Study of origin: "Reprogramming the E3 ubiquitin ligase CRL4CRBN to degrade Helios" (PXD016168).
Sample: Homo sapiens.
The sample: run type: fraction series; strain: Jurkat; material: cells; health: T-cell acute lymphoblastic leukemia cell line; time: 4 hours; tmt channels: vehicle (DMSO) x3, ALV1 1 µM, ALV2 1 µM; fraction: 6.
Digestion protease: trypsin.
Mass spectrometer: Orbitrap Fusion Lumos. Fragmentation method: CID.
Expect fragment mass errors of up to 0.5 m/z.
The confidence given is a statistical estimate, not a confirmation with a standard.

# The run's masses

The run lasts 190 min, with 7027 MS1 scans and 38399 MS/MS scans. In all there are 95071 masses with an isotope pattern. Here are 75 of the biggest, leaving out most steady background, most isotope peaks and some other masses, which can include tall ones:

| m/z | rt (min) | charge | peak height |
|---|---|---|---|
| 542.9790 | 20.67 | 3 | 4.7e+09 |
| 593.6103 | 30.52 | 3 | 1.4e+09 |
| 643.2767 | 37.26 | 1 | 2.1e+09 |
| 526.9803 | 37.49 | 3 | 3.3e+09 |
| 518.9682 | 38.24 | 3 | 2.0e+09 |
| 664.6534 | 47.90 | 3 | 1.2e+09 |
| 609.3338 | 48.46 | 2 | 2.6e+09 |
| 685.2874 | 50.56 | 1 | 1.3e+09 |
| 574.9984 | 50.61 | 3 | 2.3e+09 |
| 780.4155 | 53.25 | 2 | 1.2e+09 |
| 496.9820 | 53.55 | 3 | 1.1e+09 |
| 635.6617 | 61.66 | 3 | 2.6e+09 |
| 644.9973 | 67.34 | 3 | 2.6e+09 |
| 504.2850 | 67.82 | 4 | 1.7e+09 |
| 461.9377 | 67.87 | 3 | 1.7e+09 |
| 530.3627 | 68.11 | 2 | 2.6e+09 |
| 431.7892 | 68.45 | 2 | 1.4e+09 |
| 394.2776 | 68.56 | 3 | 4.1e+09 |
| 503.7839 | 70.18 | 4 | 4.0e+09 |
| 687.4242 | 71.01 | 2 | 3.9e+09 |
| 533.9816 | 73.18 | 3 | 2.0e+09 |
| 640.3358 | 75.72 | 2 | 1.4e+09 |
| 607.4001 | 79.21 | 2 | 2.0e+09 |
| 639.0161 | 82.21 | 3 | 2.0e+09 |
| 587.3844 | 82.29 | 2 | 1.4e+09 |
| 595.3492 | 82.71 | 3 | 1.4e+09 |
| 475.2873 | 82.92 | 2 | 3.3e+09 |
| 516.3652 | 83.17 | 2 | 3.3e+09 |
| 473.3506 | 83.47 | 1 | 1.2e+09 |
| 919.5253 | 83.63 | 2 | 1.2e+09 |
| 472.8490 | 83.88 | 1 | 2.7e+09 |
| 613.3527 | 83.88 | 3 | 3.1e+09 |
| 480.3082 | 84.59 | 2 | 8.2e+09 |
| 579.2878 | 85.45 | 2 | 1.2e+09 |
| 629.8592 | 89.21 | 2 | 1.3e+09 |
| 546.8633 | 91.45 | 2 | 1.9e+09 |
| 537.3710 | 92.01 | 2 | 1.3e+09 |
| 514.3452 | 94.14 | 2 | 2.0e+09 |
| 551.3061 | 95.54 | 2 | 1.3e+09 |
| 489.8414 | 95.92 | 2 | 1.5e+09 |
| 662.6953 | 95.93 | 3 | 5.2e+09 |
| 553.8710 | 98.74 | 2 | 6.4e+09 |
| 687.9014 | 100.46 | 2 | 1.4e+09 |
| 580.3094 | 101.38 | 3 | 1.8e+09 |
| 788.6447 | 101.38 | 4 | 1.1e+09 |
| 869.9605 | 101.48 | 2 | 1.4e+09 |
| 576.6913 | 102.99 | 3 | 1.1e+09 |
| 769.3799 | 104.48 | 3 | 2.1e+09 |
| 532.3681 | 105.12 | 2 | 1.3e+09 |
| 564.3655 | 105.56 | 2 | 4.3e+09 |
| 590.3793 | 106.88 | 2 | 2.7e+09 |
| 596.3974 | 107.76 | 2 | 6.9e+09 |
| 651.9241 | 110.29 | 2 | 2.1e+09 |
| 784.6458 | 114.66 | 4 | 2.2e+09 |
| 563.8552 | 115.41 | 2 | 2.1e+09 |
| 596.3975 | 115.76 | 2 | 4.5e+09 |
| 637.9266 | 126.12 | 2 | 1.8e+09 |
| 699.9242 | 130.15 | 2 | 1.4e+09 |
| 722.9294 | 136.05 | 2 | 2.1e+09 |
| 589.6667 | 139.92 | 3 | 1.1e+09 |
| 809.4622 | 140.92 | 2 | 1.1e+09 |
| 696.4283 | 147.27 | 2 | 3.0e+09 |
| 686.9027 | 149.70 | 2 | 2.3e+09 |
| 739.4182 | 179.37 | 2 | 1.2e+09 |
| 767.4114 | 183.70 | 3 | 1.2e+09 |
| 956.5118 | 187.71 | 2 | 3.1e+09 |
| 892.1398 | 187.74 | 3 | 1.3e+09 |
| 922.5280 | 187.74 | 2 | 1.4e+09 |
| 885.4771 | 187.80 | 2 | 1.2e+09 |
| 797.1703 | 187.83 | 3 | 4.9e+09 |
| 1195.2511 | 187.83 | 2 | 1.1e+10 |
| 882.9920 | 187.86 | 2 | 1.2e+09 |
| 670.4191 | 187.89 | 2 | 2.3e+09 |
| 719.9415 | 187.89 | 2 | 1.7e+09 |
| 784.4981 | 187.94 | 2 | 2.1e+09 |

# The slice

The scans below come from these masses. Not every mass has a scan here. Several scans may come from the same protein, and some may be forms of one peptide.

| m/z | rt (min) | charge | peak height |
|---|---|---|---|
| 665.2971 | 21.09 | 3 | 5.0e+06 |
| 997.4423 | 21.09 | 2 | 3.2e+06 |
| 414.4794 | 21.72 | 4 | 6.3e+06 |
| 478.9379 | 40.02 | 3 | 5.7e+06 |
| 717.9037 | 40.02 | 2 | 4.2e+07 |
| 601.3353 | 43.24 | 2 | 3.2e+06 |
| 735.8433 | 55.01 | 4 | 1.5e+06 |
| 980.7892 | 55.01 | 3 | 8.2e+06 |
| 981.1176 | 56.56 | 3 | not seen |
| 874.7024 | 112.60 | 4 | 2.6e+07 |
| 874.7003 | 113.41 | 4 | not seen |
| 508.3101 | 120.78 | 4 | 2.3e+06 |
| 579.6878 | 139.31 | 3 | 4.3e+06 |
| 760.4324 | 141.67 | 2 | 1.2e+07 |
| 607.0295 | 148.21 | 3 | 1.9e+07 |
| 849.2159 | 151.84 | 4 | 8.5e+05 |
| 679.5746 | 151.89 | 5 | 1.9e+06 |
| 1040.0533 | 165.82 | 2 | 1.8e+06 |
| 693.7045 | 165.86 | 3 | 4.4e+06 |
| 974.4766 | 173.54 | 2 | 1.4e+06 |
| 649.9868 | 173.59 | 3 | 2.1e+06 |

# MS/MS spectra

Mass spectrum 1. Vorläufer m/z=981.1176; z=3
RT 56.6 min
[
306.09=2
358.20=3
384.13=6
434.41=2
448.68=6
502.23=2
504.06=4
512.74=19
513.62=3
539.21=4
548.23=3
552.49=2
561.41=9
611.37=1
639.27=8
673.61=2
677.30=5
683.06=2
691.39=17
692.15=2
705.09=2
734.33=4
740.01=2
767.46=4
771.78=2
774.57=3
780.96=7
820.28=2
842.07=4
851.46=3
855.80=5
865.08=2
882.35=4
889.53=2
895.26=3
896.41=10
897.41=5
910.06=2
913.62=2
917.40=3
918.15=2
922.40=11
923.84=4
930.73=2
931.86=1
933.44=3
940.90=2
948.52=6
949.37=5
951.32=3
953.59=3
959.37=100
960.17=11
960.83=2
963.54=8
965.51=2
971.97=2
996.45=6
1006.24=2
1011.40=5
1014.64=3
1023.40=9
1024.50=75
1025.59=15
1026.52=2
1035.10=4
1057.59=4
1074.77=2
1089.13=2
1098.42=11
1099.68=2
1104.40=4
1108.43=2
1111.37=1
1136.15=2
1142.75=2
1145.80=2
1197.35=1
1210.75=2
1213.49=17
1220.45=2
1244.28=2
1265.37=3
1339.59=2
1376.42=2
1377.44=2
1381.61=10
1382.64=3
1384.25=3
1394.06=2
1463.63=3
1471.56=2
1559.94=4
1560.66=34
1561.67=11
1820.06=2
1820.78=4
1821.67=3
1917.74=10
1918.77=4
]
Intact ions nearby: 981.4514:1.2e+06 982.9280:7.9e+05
Fragment ions: y5 548.23, y6 734.33, y8 1011.40, y9 1098.42, y10 1213.49, y12 1463.63, y13 1560.66, y13(2+) 780.96, y15 1820.78, y16 1917.74, y16(2+) 959.37, b2 358.20, b4 502.23, b5 639.27, b6 767.46, b6(2+) 384.13, b7 896.41, b7(2+) 448.68, b8 1024.50, b8(2+) 512.74, b9(2+) 561.41, b11 1381.61, b11(2+) 691.39, b15(2+) 922.40, b23(2+) 1384.25, b22-H2O(2+) 1339.59, a8 996.45, y17(2+) or b17(2+) 1023.40, b8 13C 1025.59, b11 13C 1382.64, y13 13C 1561.67, y15 13C 1821.67, y16 13C 1918.77
Putative peptide: (tmt)-AGGSHQEQPPYPSYN(deam)SNYWNSTAR
Certainty: 95%
Other candidates: none in contention

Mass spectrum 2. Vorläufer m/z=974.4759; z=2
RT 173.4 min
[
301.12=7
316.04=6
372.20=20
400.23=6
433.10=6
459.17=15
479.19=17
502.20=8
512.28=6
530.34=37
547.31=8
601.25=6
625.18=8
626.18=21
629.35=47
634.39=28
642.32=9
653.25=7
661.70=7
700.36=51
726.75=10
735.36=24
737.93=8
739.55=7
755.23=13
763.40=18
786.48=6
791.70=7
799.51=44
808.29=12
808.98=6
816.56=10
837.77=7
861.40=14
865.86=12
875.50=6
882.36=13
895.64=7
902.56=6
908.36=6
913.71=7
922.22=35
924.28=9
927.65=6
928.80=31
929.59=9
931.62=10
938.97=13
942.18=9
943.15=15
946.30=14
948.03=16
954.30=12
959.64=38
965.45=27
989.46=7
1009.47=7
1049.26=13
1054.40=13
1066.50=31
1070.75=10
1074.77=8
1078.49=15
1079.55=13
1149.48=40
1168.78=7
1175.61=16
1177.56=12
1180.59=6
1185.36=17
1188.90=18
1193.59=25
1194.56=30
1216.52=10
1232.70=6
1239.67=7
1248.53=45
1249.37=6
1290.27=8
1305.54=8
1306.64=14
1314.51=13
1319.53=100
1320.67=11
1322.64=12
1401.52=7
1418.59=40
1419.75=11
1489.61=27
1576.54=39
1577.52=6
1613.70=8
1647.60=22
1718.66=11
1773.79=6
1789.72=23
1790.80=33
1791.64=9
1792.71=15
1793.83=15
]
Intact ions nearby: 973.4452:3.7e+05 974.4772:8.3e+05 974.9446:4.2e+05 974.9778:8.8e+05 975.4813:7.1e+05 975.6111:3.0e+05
Fragment ions: y4 642.32, y5 755.23, y6 902.56, y7 989.46, y8 1149.48, y9 1248.53, y10 1319.53, y11 1418.59, y12 1489.61, y13 1576.54, y14 1647.60, b1 301.12, b2 372.20, b3 459.17, b4 530.34, b5 629.35, b6 700.36, b7 799.51, b8 959.64, b10 1193.59, b11 1306.64, b13 1613.70, b14 1773.79, y4-NH3 625.18, y11-NH3 1401.52, b4-H2O 512.28, b10-H2O 1175.61, a4 502.20, a5 601.25, precursor-H2O(2+) 965.45, y9 13C 1249.37, y10 13C 1320.67, y11 13C 1419.75, y13 13C 1577.52
Putative peptide: (tmt)-AASAVAVC(cam)SFLC(cam)FC(cam)R
Certainty: 99%
Other candidates: none in contention

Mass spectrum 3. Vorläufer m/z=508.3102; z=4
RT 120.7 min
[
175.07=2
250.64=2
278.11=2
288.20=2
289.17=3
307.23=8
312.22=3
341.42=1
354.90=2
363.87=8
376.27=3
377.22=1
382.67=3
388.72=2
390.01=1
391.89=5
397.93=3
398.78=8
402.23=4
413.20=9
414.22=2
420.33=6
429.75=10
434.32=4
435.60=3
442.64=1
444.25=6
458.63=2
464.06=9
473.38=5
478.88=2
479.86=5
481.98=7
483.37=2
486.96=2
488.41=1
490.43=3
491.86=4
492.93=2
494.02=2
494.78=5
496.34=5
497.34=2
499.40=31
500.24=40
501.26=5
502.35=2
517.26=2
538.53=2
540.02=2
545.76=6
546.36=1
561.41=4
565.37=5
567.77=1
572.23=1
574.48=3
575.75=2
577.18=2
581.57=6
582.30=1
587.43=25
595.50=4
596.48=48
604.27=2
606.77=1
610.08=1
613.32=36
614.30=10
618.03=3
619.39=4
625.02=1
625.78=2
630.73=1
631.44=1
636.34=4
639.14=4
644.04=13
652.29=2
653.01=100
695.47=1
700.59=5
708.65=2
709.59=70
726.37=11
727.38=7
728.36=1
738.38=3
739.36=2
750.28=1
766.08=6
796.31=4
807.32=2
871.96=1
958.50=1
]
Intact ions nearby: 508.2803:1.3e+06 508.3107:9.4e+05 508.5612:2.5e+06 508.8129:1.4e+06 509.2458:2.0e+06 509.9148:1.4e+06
Fragment ions: y2 312.22, y3 413.20, y4 500.24, y5 613.32, y6 726.37, y6(2+) 363.87, y7(2+) 420.33, y9(2+) 499.40, b7(2+) 596.48, b8(2+) 653.01, b9(2+) 709.59, b10(2+) 766.08, b7-H2O(2+) 587.43, b8-H2O(2+) 644.04, y3 13C 414.22, y4 13C 501.26, y5 13C 614.30, y6 13C 727.38
Putative peptide: (tmt)-IK(tmt)FDAGTLLLSTHR
Certainty: 99%
Other candidates: none in contention

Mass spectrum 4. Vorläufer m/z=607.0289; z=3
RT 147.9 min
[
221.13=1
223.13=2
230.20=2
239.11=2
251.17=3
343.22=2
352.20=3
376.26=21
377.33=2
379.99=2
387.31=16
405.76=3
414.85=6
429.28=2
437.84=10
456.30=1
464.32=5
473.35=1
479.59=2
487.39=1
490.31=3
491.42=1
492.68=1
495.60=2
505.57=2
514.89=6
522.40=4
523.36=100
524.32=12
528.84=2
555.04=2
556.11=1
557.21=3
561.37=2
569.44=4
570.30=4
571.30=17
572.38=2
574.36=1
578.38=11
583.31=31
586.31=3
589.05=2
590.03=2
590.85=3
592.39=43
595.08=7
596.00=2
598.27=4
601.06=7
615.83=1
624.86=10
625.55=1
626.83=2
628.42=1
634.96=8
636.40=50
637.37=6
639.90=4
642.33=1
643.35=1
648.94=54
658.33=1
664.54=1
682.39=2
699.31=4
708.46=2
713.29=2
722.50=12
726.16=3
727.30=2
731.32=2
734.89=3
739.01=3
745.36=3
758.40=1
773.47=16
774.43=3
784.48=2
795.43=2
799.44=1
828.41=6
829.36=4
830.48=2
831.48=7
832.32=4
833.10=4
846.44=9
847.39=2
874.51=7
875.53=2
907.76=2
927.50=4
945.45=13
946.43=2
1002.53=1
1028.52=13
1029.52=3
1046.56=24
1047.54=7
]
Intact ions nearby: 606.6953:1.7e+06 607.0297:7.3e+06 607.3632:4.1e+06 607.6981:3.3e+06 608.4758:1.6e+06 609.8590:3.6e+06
Fragment ions: y1 376.26, y2 523.36, y3 636.40, y4 773.47, y4(2+) 387.31, y5 874.51, y5(2+) 437.84, y9(2+) 624.86, y10(2+) 682.39, y11(2+) 739.01, b3 571.30, b5 745.36, b6 846.44, b7 945.45, b8 1046.56, b9(2+) 592.39, b10(2+) 648.94, b11(2+) 722.50, b6-H2O 828.41, b7-H2O 927.50, b8-H2O 1028.52, b9-H2O(2+) 583.31, y1 13C 377.33, y2 13C 524.32, b3 13C 572.38, y3 13C 637.37, y4 13C 774.43, b6 13C 847.39, y5 13C 875.53, b7 13C 946.43, b8-H2O 13C 1029.52, b8 13C 1047.54
Putative peptide: (tmt)-LLDSSTVTHLFK(tmt)
Certainty: 99%
Other candidates: none in contention

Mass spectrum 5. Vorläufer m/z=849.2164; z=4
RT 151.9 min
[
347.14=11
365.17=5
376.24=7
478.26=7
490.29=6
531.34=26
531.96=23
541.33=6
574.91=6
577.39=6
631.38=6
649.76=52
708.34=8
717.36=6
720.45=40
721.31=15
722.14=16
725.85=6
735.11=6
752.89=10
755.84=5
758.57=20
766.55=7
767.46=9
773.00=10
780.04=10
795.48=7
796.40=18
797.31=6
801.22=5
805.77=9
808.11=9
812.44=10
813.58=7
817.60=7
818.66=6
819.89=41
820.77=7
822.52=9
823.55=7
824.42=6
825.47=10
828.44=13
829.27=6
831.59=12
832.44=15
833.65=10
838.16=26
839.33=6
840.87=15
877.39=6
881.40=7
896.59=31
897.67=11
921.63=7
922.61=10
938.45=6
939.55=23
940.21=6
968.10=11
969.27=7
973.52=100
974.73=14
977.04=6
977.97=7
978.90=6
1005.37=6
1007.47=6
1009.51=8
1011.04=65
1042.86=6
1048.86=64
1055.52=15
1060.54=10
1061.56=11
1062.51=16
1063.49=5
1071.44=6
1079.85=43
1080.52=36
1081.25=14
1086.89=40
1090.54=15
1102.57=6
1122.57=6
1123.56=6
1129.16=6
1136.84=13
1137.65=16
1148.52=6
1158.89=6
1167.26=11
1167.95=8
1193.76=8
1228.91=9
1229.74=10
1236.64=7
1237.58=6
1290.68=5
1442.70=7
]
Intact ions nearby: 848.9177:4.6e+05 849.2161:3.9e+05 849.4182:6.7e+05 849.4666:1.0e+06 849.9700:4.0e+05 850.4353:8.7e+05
Fragment ions: y3 347.14, y5 541.33, y7 1061.56, y7(2+) 531.34, y13(2+) 973.52, y13(3+) 649.76, y15(2+) 1079.85, y15(3+) 720.45, y16(2+) 1136.84, y18(2+) 1228.91, y18(3+) 819.89, y20(3+) 896.59, y21(3+) 939.55, b3 365.17, b4 478.26, b6 708.34, b8 938.45, b9 1009.51, b10 1122.57, b11 1236.64, b15(2+) 977.04, b19(2+) 1167.26, y9-H2O 1229.74, b15-H2O(2+) 968.10, b11 13C 1237.58
Putative peptide: HNLITEMVALNPDFK(tmt)PPADYK(tmt)PPATR
Certainty: 99%
Other candidates: none in contention

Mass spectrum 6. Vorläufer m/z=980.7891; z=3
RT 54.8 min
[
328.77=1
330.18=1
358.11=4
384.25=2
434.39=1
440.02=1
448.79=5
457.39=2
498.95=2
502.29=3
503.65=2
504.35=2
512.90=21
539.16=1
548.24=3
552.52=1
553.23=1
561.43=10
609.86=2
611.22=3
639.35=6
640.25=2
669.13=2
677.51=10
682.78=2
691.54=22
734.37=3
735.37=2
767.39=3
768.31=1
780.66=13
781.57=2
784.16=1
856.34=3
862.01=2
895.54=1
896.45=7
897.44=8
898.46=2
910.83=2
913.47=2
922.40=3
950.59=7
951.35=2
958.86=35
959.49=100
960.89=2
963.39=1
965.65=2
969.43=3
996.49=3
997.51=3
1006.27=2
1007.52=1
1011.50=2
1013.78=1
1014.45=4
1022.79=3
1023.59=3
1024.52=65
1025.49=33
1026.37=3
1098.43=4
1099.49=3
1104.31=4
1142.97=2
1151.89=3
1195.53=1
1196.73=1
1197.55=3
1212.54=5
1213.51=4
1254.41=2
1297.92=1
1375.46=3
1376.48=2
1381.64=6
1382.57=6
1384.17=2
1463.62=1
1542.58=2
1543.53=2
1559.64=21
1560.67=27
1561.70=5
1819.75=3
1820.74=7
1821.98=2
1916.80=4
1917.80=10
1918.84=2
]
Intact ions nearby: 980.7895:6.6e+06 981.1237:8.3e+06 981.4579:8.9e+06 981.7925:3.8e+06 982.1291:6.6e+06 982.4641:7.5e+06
Compared with scan 1, the neutral mass is about 0.99 Da lighter. Recurring here: scan 1's b9(2+), b11, b11(2+), b15(2+), y5, y6, y9 and y13(2+).
Fragment ions: y5 548.24, y6 734.37, y7 897.44, y9 1098.43, y10 1212.54, y13 1559.64, y13(2+) 780.66, y15 1819.75, y16 1916.80, y16(2+) 958.86, b2 358.11, b4 502.29, b5 639.35, b6 767.39, b6(2+) 384.25, b7 896.45, b7(2+) 448.79, b8 1024.52, b8(2+) 512.90, b9(2+) 561.43, b11 1381.64, b11(2+) 691.54, b15(2+) 922.40, a8 996.49, b5 13C 640.25, y6 13C 735.37, b6 13C 768.31, y7 13C 898.46, b8 13C 1025.49, y9 13C 1099.49, y10 13C 1213.51, b11 13C 1382.57
Putative peptide: (tmt)-AGGSHQEQPPYPSYNSNYWNSTAR
Certainty: 99%
Other candidates: none in contention

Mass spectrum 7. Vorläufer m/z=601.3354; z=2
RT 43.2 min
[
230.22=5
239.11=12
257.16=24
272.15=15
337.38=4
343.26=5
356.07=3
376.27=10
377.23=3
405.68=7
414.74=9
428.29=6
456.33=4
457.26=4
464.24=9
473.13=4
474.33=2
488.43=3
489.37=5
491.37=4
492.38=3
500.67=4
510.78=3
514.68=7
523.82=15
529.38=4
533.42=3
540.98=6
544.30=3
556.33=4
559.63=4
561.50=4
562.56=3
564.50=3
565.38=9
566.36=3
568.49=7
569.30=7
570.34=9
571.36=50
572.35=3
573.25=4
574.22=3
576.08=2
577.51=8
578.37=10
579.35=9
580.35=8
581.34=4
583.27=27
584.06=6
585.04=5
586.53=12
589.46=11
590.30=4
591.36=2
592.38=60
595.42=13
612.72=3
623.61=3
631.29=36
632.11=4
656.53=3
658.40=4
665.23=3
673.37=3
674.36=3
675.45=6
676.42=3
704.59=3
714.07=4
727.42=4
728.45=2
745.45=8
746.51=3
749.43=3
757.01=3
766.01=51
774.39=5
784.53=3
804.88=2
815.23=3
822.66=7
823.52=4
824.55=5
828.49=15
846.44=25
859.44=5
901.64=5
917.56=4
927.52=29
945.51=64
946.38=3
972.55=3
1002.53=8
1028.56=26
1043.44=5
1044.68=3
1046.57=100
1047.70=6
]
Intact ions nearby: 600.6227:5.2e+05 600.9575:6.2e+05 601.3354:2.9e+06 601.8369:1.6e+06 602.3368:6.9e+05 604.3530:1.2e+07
Against scan 4, this peptide measures about 617.41 Da lighter. Shared peaks include that scan's b3, b5, b6, b7 and b8. Shifted by that mass: scan 4's y5 to 257.16 (y2 here).
Fragment ions: y2 257.16, y5 544.30, y6 631.29, y8 859.44, b1 343.26, b2 456.33, b3 571.36, b4 658.40, b5 745.45, b6 846.44, b7 945.51, b8 1046.57, y2-H2O 239.11, b5-H2O 727.42, b6-H2O 828.49, b7-H2O 927.52, b8-H2O 1028.56, a2 428.29, precursor-H2O(2+) 592.38, b3 13C 572.35, y6 13C 632.11, b5 13C 746.51, b7 13C 946.38, b8 13C 1047.70
Putative peptide: (tmt)-LLDSSTVTH
Certainty: 99%
Other candidates: none in contention

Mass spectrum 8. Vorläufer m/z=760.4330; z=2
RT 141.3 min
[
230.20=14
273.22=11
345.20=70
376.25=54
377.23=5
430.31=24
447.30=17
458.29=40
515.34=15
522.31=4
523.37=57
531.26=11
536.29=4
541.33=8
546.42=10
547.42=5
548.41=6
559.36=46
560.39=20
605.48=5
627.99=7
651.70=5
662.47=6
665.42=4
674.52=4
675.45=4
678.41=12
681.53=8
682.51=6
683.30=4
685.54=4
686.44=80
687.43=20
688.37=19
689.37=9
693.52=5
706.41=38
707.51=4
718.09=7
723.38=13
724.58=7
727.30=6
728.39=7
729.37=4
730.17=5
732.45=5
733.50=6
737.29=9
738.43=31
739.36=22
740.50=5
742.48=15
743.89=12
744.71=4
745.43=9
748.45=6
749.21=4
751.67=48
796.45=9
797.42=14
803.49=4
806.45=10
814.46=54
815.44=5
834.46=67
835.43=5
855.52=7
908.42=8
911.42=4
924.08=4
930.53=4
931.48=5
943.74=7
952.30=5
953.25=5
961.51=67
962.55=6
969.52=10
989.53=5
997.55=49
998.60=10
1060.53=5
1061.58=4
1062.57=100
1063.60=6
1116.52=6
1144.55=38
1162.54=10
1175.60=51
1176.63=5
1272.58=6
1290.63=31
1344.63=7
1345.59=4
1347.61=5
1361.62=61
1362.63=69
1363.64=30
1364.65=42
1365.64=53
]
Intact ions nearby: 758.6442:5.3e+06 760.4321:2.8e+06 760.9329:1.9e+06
Fragment ions: y1 376.25, y2 523.37, y3 686.44, y4 814.46, y5 961.51, y6 1062.57, y7 1175.60, b1 345.20, b2 458.29, b3 559.36, b4 706.41, b5 834.46, b6 997.55, b7 1144.55, y4-H2O 796.45, y4-NH3 797.42, b3-H2O 541.33, a2 430.31, a3 531.26, a4 678.41, a5 806.45, a6 969.52, precursor-H2O(2+) 751.67, y1 13C 377.23, b3 13C 560.39, y3 13C 687.43, b4 13C 707.51, y4 13C 815.44, b5 13C 835.43, y5 13C 962.55, b6 13C 998.60, y6 13C 1063.60, y7 13C 1176.63
Putative peptide: (tmt)-DITFQYFK(tmt)
Certainty: 99%
Other candidates: none in contention

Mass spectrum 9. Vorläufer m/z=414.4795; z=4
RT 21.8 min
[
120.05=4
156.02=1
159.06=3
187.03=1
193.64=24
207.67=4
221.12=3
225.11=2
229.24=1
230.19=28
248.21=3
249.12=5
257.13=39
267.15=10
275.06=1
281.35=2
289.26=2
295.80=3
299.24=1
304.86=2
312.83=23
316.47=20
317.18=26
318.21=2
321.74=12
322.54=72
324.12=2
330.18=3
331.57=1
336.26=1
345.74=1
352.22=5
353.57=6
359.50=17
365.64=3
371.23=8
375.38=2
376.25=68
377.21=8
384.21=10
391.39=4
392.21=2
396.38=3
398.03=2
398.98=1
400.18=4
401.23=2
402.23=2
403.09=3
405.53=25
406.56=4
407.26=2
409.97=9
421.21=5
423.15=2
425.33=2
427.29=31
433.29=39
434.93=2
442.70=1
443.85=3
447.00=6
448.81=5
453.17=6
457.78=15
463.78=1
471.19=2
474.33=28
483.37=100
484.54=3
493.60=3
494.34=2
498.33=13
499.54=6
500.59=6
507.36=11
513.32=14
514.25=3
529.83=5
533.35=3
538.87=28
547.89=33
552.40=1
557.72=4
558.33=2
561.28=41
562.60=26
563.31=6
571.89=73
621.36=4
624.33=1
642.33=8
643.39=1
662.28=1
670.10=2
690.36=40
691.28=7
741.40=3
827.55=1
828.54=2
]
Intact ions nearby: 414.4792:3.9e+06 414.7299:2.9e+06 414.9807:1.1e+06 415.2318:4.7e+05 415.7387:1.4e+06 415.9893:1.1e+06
Fragment ions: y1 376.25, y2 513.32, y2(2+) 257.13, y3 642.33, y3(2+) 321.74, y4 741.40, y4(2+) 371.23, y5 828.54, y6(2+) 483.37, y6(3+) 322.54, y7(2+) 547.89, y8(2+) 621.36, b1 317.18, b3 561.28, b4 690.36, b6(2+) 457.78, b7(2+) 507.36, b8(2+) 571.89, b9(3+) 427.29, y6-H2O(2+) 474.33, y7-H2O(2+) 538.87, b7-H2O(2+) 498.33, a3 533.35, precursor-H2O(4+) 409.97, immonium F 120.05, y1 13C 377.21, y2 13C 514.25, y3 13C 643.39, b4 13C 691.28
Putative peptide: (tmt)-SPFEHSVEHK(tmt)
Certainty: 99%
Other candidates: none in contention

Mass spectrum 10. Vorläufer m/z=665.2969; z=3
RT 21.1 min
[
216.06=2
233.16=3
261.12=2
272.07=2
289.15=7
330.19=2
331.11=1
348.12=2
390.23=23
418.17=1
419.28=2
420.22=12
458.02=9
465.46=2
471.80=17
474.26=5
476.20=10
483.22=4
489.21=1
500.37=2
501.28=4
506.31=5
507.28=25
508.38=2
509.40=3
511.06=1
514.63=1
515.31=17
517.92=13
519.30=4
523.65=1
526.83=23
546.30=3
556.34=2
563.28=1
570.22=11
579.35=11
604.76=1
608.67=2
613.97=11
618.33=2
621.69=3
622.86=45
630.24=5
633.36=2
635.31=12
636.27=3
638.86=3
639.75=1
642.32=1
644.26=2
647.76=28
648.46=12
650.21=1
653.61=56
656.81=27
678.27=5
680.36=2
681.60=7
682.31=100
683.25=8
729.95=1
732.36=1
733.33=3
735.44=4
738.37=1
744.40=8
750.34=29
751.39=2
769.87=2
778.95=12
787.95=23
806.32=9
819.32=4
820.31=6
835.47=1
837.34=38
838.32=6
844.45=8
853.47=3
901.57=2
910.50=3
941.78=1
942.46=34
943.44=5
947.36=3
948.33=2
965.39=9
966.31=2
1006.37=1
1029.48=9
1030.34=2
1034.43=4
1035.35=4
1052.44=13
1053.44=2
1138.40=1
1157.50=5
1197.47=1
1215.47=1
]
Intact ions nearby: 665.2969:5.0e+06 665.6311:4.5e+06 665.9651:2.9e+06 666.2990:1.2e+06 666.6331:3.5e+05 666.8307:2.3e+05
Fragment ions: y2 289.15, y3 420.22, y4 507.28, y5 635.31, y6 750.34, y7 837.34, y7(2+) 419.28, y8 965.39, y8(2+) 483.22, y9 1052.44, y9(2+) 526.83, y11(2+) 656.81, b3 519.30, b4 682.31, b5(2+) 390.23, b6 942.46, b6(2+) 471.80, b7 1029.48, b7(2+) 515.31, b8 1157.50, b8(2+) 579.35, b9(2+) 622.86, b10(2+) 680.36, b11(2+) 744.40, b12(2+) 787.95, b13(2+) 853.47, b14(2+) 910.50, y6-NH3 733.33, y7-H2O 819.32, y7-NH3 820.31, y8-H2O 947.36, y8-H2O(2+) 474.26, y9-H2O 1034.43, y9-H2O(2+) 517.92, y11-H2O(2+) 647.76, b3-H2O 501.28, b7-H2O(2+) 506.31, b8-H2O(2+) 570.22, b9-H2O(2+) 613.97, b11-H2O(2+) 735.44, b12-H2O(2+) 778.95, b13-H2O(2+) 844.45, y4 13C 508.38, y5 13C 636.27, b4 13C 683.25, y7 13C 838.32, b6 13C 943.44, y8 13C 966.31, b7 13C 1030.34, y9 13C 1053.44
Putative peptide: (tmt)-DSSYPYSQSDQSMNR
Certainty: 99%
Other candidates: none in contention

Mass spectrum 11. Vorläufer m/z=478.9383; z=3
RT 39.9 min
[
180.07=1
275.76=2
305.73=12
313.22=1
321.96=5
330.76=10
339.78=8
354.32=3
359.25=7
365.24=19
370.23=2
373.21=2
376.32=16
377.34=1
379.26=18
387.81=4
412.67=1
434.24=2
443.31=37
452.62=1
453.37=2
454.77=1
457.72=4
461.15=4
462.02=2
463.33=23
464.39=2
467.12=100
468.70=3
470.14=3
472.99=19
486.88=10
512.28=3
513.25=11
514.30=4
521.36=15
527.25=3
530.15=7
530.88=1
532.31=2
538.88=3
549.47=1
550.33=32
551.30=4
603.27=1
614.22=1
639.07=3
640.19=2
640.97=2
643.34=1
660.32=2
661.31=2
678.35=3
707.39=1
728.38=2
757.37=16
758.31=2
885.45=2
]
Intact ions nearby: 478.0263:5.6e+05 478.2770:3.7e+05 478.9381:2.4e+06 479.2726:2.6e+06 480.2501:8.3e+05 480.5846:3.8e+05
Fragment ions: y1 376.32, y2 463.33, y3 550.33, y4 678.35, y4(2+) 339.78, y8(2+) 538.88, b3 513.25, b4(2+) 305.73, b5 757.37, b5(2+) 379.26, b6 885.45, b6(2+) 443.31, b7(2+) 486.88, y4-H2O(2+) 330.76, b8-H2O(2+) 521.36, precursor-H2O(3+) 472.99, y1 13C 377.34, y2 13C 464.39, b3 13C 514.30, y3 13C 551.30, b5 13C 758.31
Putative peptide: (tmt)-EPGPFQSSK(tmt)
Certainty: 99%
Other candidates: none in contention

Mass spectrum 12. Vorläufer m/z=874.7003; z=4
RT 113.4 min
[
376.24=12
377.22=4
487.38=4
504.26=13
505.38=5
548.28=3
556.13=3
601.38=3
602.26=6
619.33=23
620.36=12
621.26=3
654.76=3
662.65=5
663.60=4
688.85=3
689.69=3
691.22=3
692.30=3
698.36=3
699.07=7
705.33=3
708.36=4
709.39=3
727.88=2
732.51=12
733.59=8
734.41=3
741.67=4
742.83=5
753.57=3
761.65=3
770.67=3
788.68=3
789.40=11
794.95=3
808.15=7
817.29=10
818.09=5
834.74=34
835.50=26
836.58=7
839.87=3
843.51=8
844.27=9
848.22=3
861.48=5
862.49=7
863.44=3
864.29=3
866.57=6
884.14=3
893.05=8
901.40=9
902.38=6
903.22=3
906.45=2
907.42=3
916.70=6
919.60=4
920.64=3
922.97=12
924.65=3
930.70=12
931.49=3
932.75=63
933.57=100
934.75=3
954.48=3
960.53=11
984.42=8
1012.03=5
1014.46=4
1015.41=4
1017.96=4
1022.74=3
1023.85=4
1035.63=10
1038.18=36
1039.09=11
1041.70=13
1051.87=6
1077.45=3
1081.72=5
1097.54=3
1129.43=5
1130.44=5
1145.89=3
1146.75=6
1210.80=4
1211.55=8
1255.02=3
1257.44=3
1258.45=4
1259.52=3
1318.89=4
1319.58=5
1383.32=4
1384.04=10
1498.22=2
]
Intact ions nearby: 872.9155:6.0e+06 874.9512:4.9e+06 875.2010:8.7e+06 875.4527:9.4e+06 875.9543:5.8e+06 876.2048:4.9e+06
Fragment ions: y1 376.24, y2 504.26, y3 619.33, y4 732.51, y5 861.48, y7 1077.45, y12(2+) 817.29, b5 705.33, b15(2+) 834.74, b17(2+) 932.75, y5-H2O 843.51, y1 13C 377.22, y2 13C 505.38, y3 13C 620.36
Putative peptide: (tmt)-SSVSDAPVHITASGEPVPISEESEELDQK(tmt)
Certainty: 99%
Other candidates: none in contention

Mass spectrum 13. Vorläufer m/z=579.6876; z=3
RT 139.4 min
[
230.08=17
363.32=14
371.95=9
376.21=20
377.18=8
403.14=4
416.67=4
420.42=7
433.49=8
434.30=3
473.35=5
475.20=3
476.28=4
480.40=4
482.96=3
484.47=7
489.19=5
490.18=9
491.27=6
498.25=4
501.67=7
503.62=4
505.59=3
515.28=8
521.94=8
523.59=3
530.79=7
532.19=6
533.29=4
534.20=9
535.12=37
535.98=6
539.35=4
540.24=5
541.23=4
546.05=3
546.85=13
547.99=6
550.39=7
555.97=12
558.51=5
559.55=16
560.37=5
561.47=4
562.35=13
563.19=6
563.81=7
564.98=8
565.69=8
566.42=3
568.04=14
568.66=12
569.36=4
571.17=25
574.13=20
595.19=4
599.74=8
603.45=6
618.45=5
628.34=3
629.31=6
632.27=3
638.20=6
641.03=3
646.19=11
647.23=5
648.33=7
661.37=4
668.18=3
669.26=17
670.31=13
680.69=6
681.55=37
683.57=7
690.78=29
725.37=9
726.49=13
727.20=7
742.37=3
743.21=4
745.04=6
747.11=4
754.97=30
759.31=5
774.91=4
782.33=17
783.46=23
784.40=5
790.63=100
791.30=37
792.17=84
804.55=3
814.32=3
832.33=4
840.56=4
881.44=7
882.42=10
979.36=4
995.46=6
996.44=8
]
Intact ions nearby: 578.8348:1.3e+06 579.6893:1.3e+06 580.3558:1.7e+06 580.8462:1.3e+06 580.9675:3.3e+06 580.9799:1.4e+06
Fragment ions: y1 376.21, y4 742.37, y4(2+) 371.95, y7(2+) 535.12, b2 540.24, b3 669.26, b4 782.33, b5 881.44, b6 995.46, b7(2+) 546.85, b9(2+) 681.55, y4-NH3 725.37
Putative peptide: (tmt)-FYELVNPLRK(tmt)
Certainty: 99%
Other candidates: none in contention

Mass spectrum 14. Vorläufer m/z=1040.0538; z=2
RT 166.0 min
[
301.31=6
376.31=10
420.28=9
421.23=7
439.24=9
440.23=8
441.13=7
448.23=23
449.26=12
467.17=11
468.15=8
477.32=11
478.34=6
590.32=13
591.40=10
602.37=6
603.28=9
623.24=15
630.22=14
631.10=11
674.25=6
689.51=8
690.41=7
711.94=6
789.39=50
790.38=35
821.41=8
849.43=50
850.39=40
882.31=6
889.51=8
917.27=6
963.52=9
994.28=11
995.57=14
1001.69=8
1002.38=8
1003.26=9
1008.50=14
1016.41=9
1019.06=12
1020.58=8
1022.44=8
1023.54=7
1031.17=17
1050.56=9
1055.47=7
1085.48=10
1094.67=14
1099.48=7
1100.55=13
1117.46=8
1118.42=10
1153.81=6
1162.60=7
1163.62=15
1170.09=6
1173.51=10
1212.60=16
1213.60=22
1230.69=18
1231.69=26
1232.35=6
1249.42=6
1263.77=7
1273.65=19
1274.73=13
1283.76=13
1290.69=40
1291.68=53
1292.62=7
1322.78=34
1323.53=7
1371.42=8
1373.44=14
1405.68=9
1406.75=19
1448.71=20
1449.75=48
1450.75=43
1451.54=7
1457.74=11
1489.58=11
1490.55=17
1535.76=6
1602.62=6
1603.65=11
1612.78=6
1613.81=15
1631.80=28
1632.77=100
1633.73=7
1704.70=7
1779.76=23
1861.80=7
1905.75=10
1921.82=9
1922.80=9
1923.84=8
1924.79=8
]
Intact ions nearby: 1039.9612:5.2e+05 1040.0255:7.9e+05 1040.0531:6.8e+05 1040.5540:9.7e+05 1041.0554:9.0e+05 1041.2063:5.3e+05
Fragment ions: y5 623.24, y7 849.43, y10 1162.60, y11 1290.69, y12 1405.68, y14 1631.80, b1 301.31, b2 448.23, b4 674.25, b5 789.39, b8 1117.46, b9 1230.69, y11-NH3 1273.65, y14-H2O 1613.81, b8-H2O 1099.48, b8-NH3 1100.55, b9-H2O 1212.60, b9-NH3 1213.60, a2 420.28, a6 889.51, precursor-H2O(2+) 1031.17, y11-NH3 13C 1274.73
Putative peptide: (tmt)-AFPEDQLSIPEYVSVR
Certainty: 99%
Other candidates: none in contention

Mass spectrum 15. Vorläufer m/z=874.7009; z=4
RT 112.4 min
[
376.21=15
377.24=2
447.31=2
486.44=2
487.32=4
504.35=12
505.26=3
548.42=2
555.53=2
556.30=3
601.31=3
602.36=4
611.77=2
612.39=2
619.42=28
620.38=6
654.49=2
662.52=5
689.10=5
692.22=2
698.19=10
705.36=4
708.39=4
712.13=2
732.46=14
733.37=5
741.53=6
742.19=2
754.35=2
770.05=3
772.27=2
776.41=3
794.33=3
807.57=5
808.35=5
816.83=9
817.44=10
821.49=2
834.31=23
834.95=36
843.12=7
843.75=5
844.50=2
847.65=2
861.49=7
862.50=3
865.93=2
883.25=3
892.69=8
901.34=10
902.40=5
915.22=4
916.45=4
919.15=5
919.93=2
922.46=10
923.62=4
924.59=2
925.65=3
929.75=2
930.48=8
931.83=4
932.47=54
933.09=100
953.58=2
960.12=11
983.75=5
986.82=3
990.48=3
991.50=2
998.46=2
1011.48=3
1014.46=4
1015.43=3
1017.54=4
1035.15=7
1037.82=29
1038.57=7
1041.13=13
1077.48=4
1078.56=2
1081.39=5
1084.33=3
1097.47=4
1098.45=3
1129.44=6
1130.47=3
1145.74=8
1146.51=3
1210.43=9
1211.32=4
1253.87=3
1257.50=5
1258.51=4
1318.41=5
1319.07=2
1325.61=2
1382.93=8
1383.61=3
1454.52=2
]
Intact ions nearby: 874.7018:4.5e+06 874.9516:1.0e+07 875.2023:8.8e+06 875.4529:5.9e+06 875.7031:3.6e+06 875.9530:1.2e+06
Same precursor as scan 12. Recurring here: scan 12's b15(2+), b17(2+), y2, y3, y4, y5, y7 and y12(2+).
Fragment ions: y2 504.35, y3 619.42, y4 732.46, y5 861.49, y6 990.48, y7 1077.48, y12(2+) 816.83, b5 705.36, b6 776.41, b12(2+) 698.19, b14(2+) 770.05, b15(2+) 834.31, b17(2+) 932.47, b19(2+) 1037.82, b21(2+) 1145.74, b22(2+) 1210.43, b25(2+) 1382.93, y3-H2O 601.31, y3-NH3 602.36, y1 or a2 376.21, y2 13C 505.26, y3 13C 620.38, y4 13C 733.37, y5 13C 862.50, y6 13C 991.50, y7 13C 1078.56
Putative peptide: (tmt)-SSVSDAPVHITASGEPVPISEESEELDQK(tmt)
Certainty: 99%
Other candidates: none in contention

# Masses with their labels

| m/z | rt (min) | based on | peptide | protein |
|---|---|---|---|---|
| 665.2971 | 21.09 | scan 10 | (tmt)-DSSYPYSQSDQSMNR | BAG4 |
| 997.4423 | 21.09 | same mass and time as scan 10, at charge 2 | (tmt)-DSSYPYSQSDQSMNR | BAG4 |
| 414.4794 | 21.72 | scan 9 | (tmt)-SPFEHSVEHK(tmt) | CHD1 |
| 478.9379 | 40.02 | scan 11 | (tmt)-EPGPFQSSK(tmt) | VPS36 |
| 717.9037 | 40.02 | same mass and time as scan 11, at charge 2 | (tmt)-EPGPFQSSK(tmt) | VPS36 |
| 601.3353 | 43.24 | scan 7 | (tmt)-LLDSSTVTH | PSMA6 |
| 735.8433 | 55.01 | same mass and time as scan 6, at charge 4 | (tmt)-AGGSHQEQPPYPSYNSNYWNSTAR | BAG4 |
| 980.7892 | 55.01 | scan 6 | (tmt)-AGGSHQEQPPYPSYNSNYWNSTAR | BAG4 |
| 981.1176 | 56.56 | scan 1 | (tmt)-AGGSHQEQPPYPSYN(deam)SNYWNSTAR | BAG4 |
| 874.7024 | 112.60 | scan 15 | (tmt)-SSVSDAPVHITASGEPVPISEESEELDQK(tmt) | CHD1 |
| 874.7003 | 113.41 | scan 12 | (tmt)-SSVSDAPVHITASGEPVPISEESEELDQK(tmt) | CHD1 |
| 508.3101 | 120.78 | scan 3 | (tmt)-IK(tmt)FDAGTLLLSTHR | VPS36 |
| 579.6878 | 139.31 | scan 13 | (tmt)-FYELVNPLRK(tmt) | PIBF1 |
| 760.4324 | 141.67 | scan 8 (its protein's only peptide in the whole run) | (tmt)-DITFQYFK(tmt) | RCAN1 (rests on one peptide) |
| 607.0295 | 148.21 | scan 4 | (tmt)-LLDSSTVTHLFK(tmt) | PSMA6 |
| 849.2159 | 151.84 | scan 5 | HNLITEMVALNPDFK(tmt)PPADYK(tmt)PPATR | SF1 |
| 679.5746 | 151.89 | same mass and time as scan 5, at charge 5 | HNLITEMVALNPDFK(tmt)PPADYK(tmt)PPATR | SF1 |
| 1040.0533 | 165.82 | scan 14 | (tmt)-AFPEDQLSIPEYVSVR | PIBF1 |
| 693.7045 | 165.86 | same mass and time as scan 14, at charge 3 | (tmt)-AFPEDQLSIPEYVSVR | PIBF1 |
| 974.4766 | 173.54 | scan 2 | (tmt)-AASAVAVC(cam)SFLC(cam)FC(cam)R | GAK |
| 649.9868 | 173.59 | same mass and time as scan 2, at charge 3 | (tmt)-AASAVAVC(cam)SFLC(cam)FC(cam)R | GAK |

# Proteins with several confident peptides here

- Scans 1, 6 and 10: 2 peptides of BAG family molecular chaperone regulator 4 (BAG4, O95429). These scans cover residues 85-108 and 297-311 of its 457 residues.
- Scans 3 and 11: 2 peptides of Vacuolar protein-sorting-associated protein 36 (VPS36, Q86VN1). These scans cover residues 33-46 and 94-102 of its 386 residues.
- Scans 4 and 7: 2 peptides of Proteasome subunit alpha type-6 (PSMA6, P60900). These scans cover residues 60-71 of its 246 residues.
- Scans 9, 12 and 15: 2 peptides of Chromodomain-helicase-DNA-binding protein 1 (CHD1, O14646). These scans cover residues 1384-1412 and 1689-1698 of its 1710 residues.
- Scans 13 and 14: 2 peptides of Progesterone-induced-blocking factor 1 (PIBF1, Q8WXW3). These scans cover residues 171-196 of its 757 residues.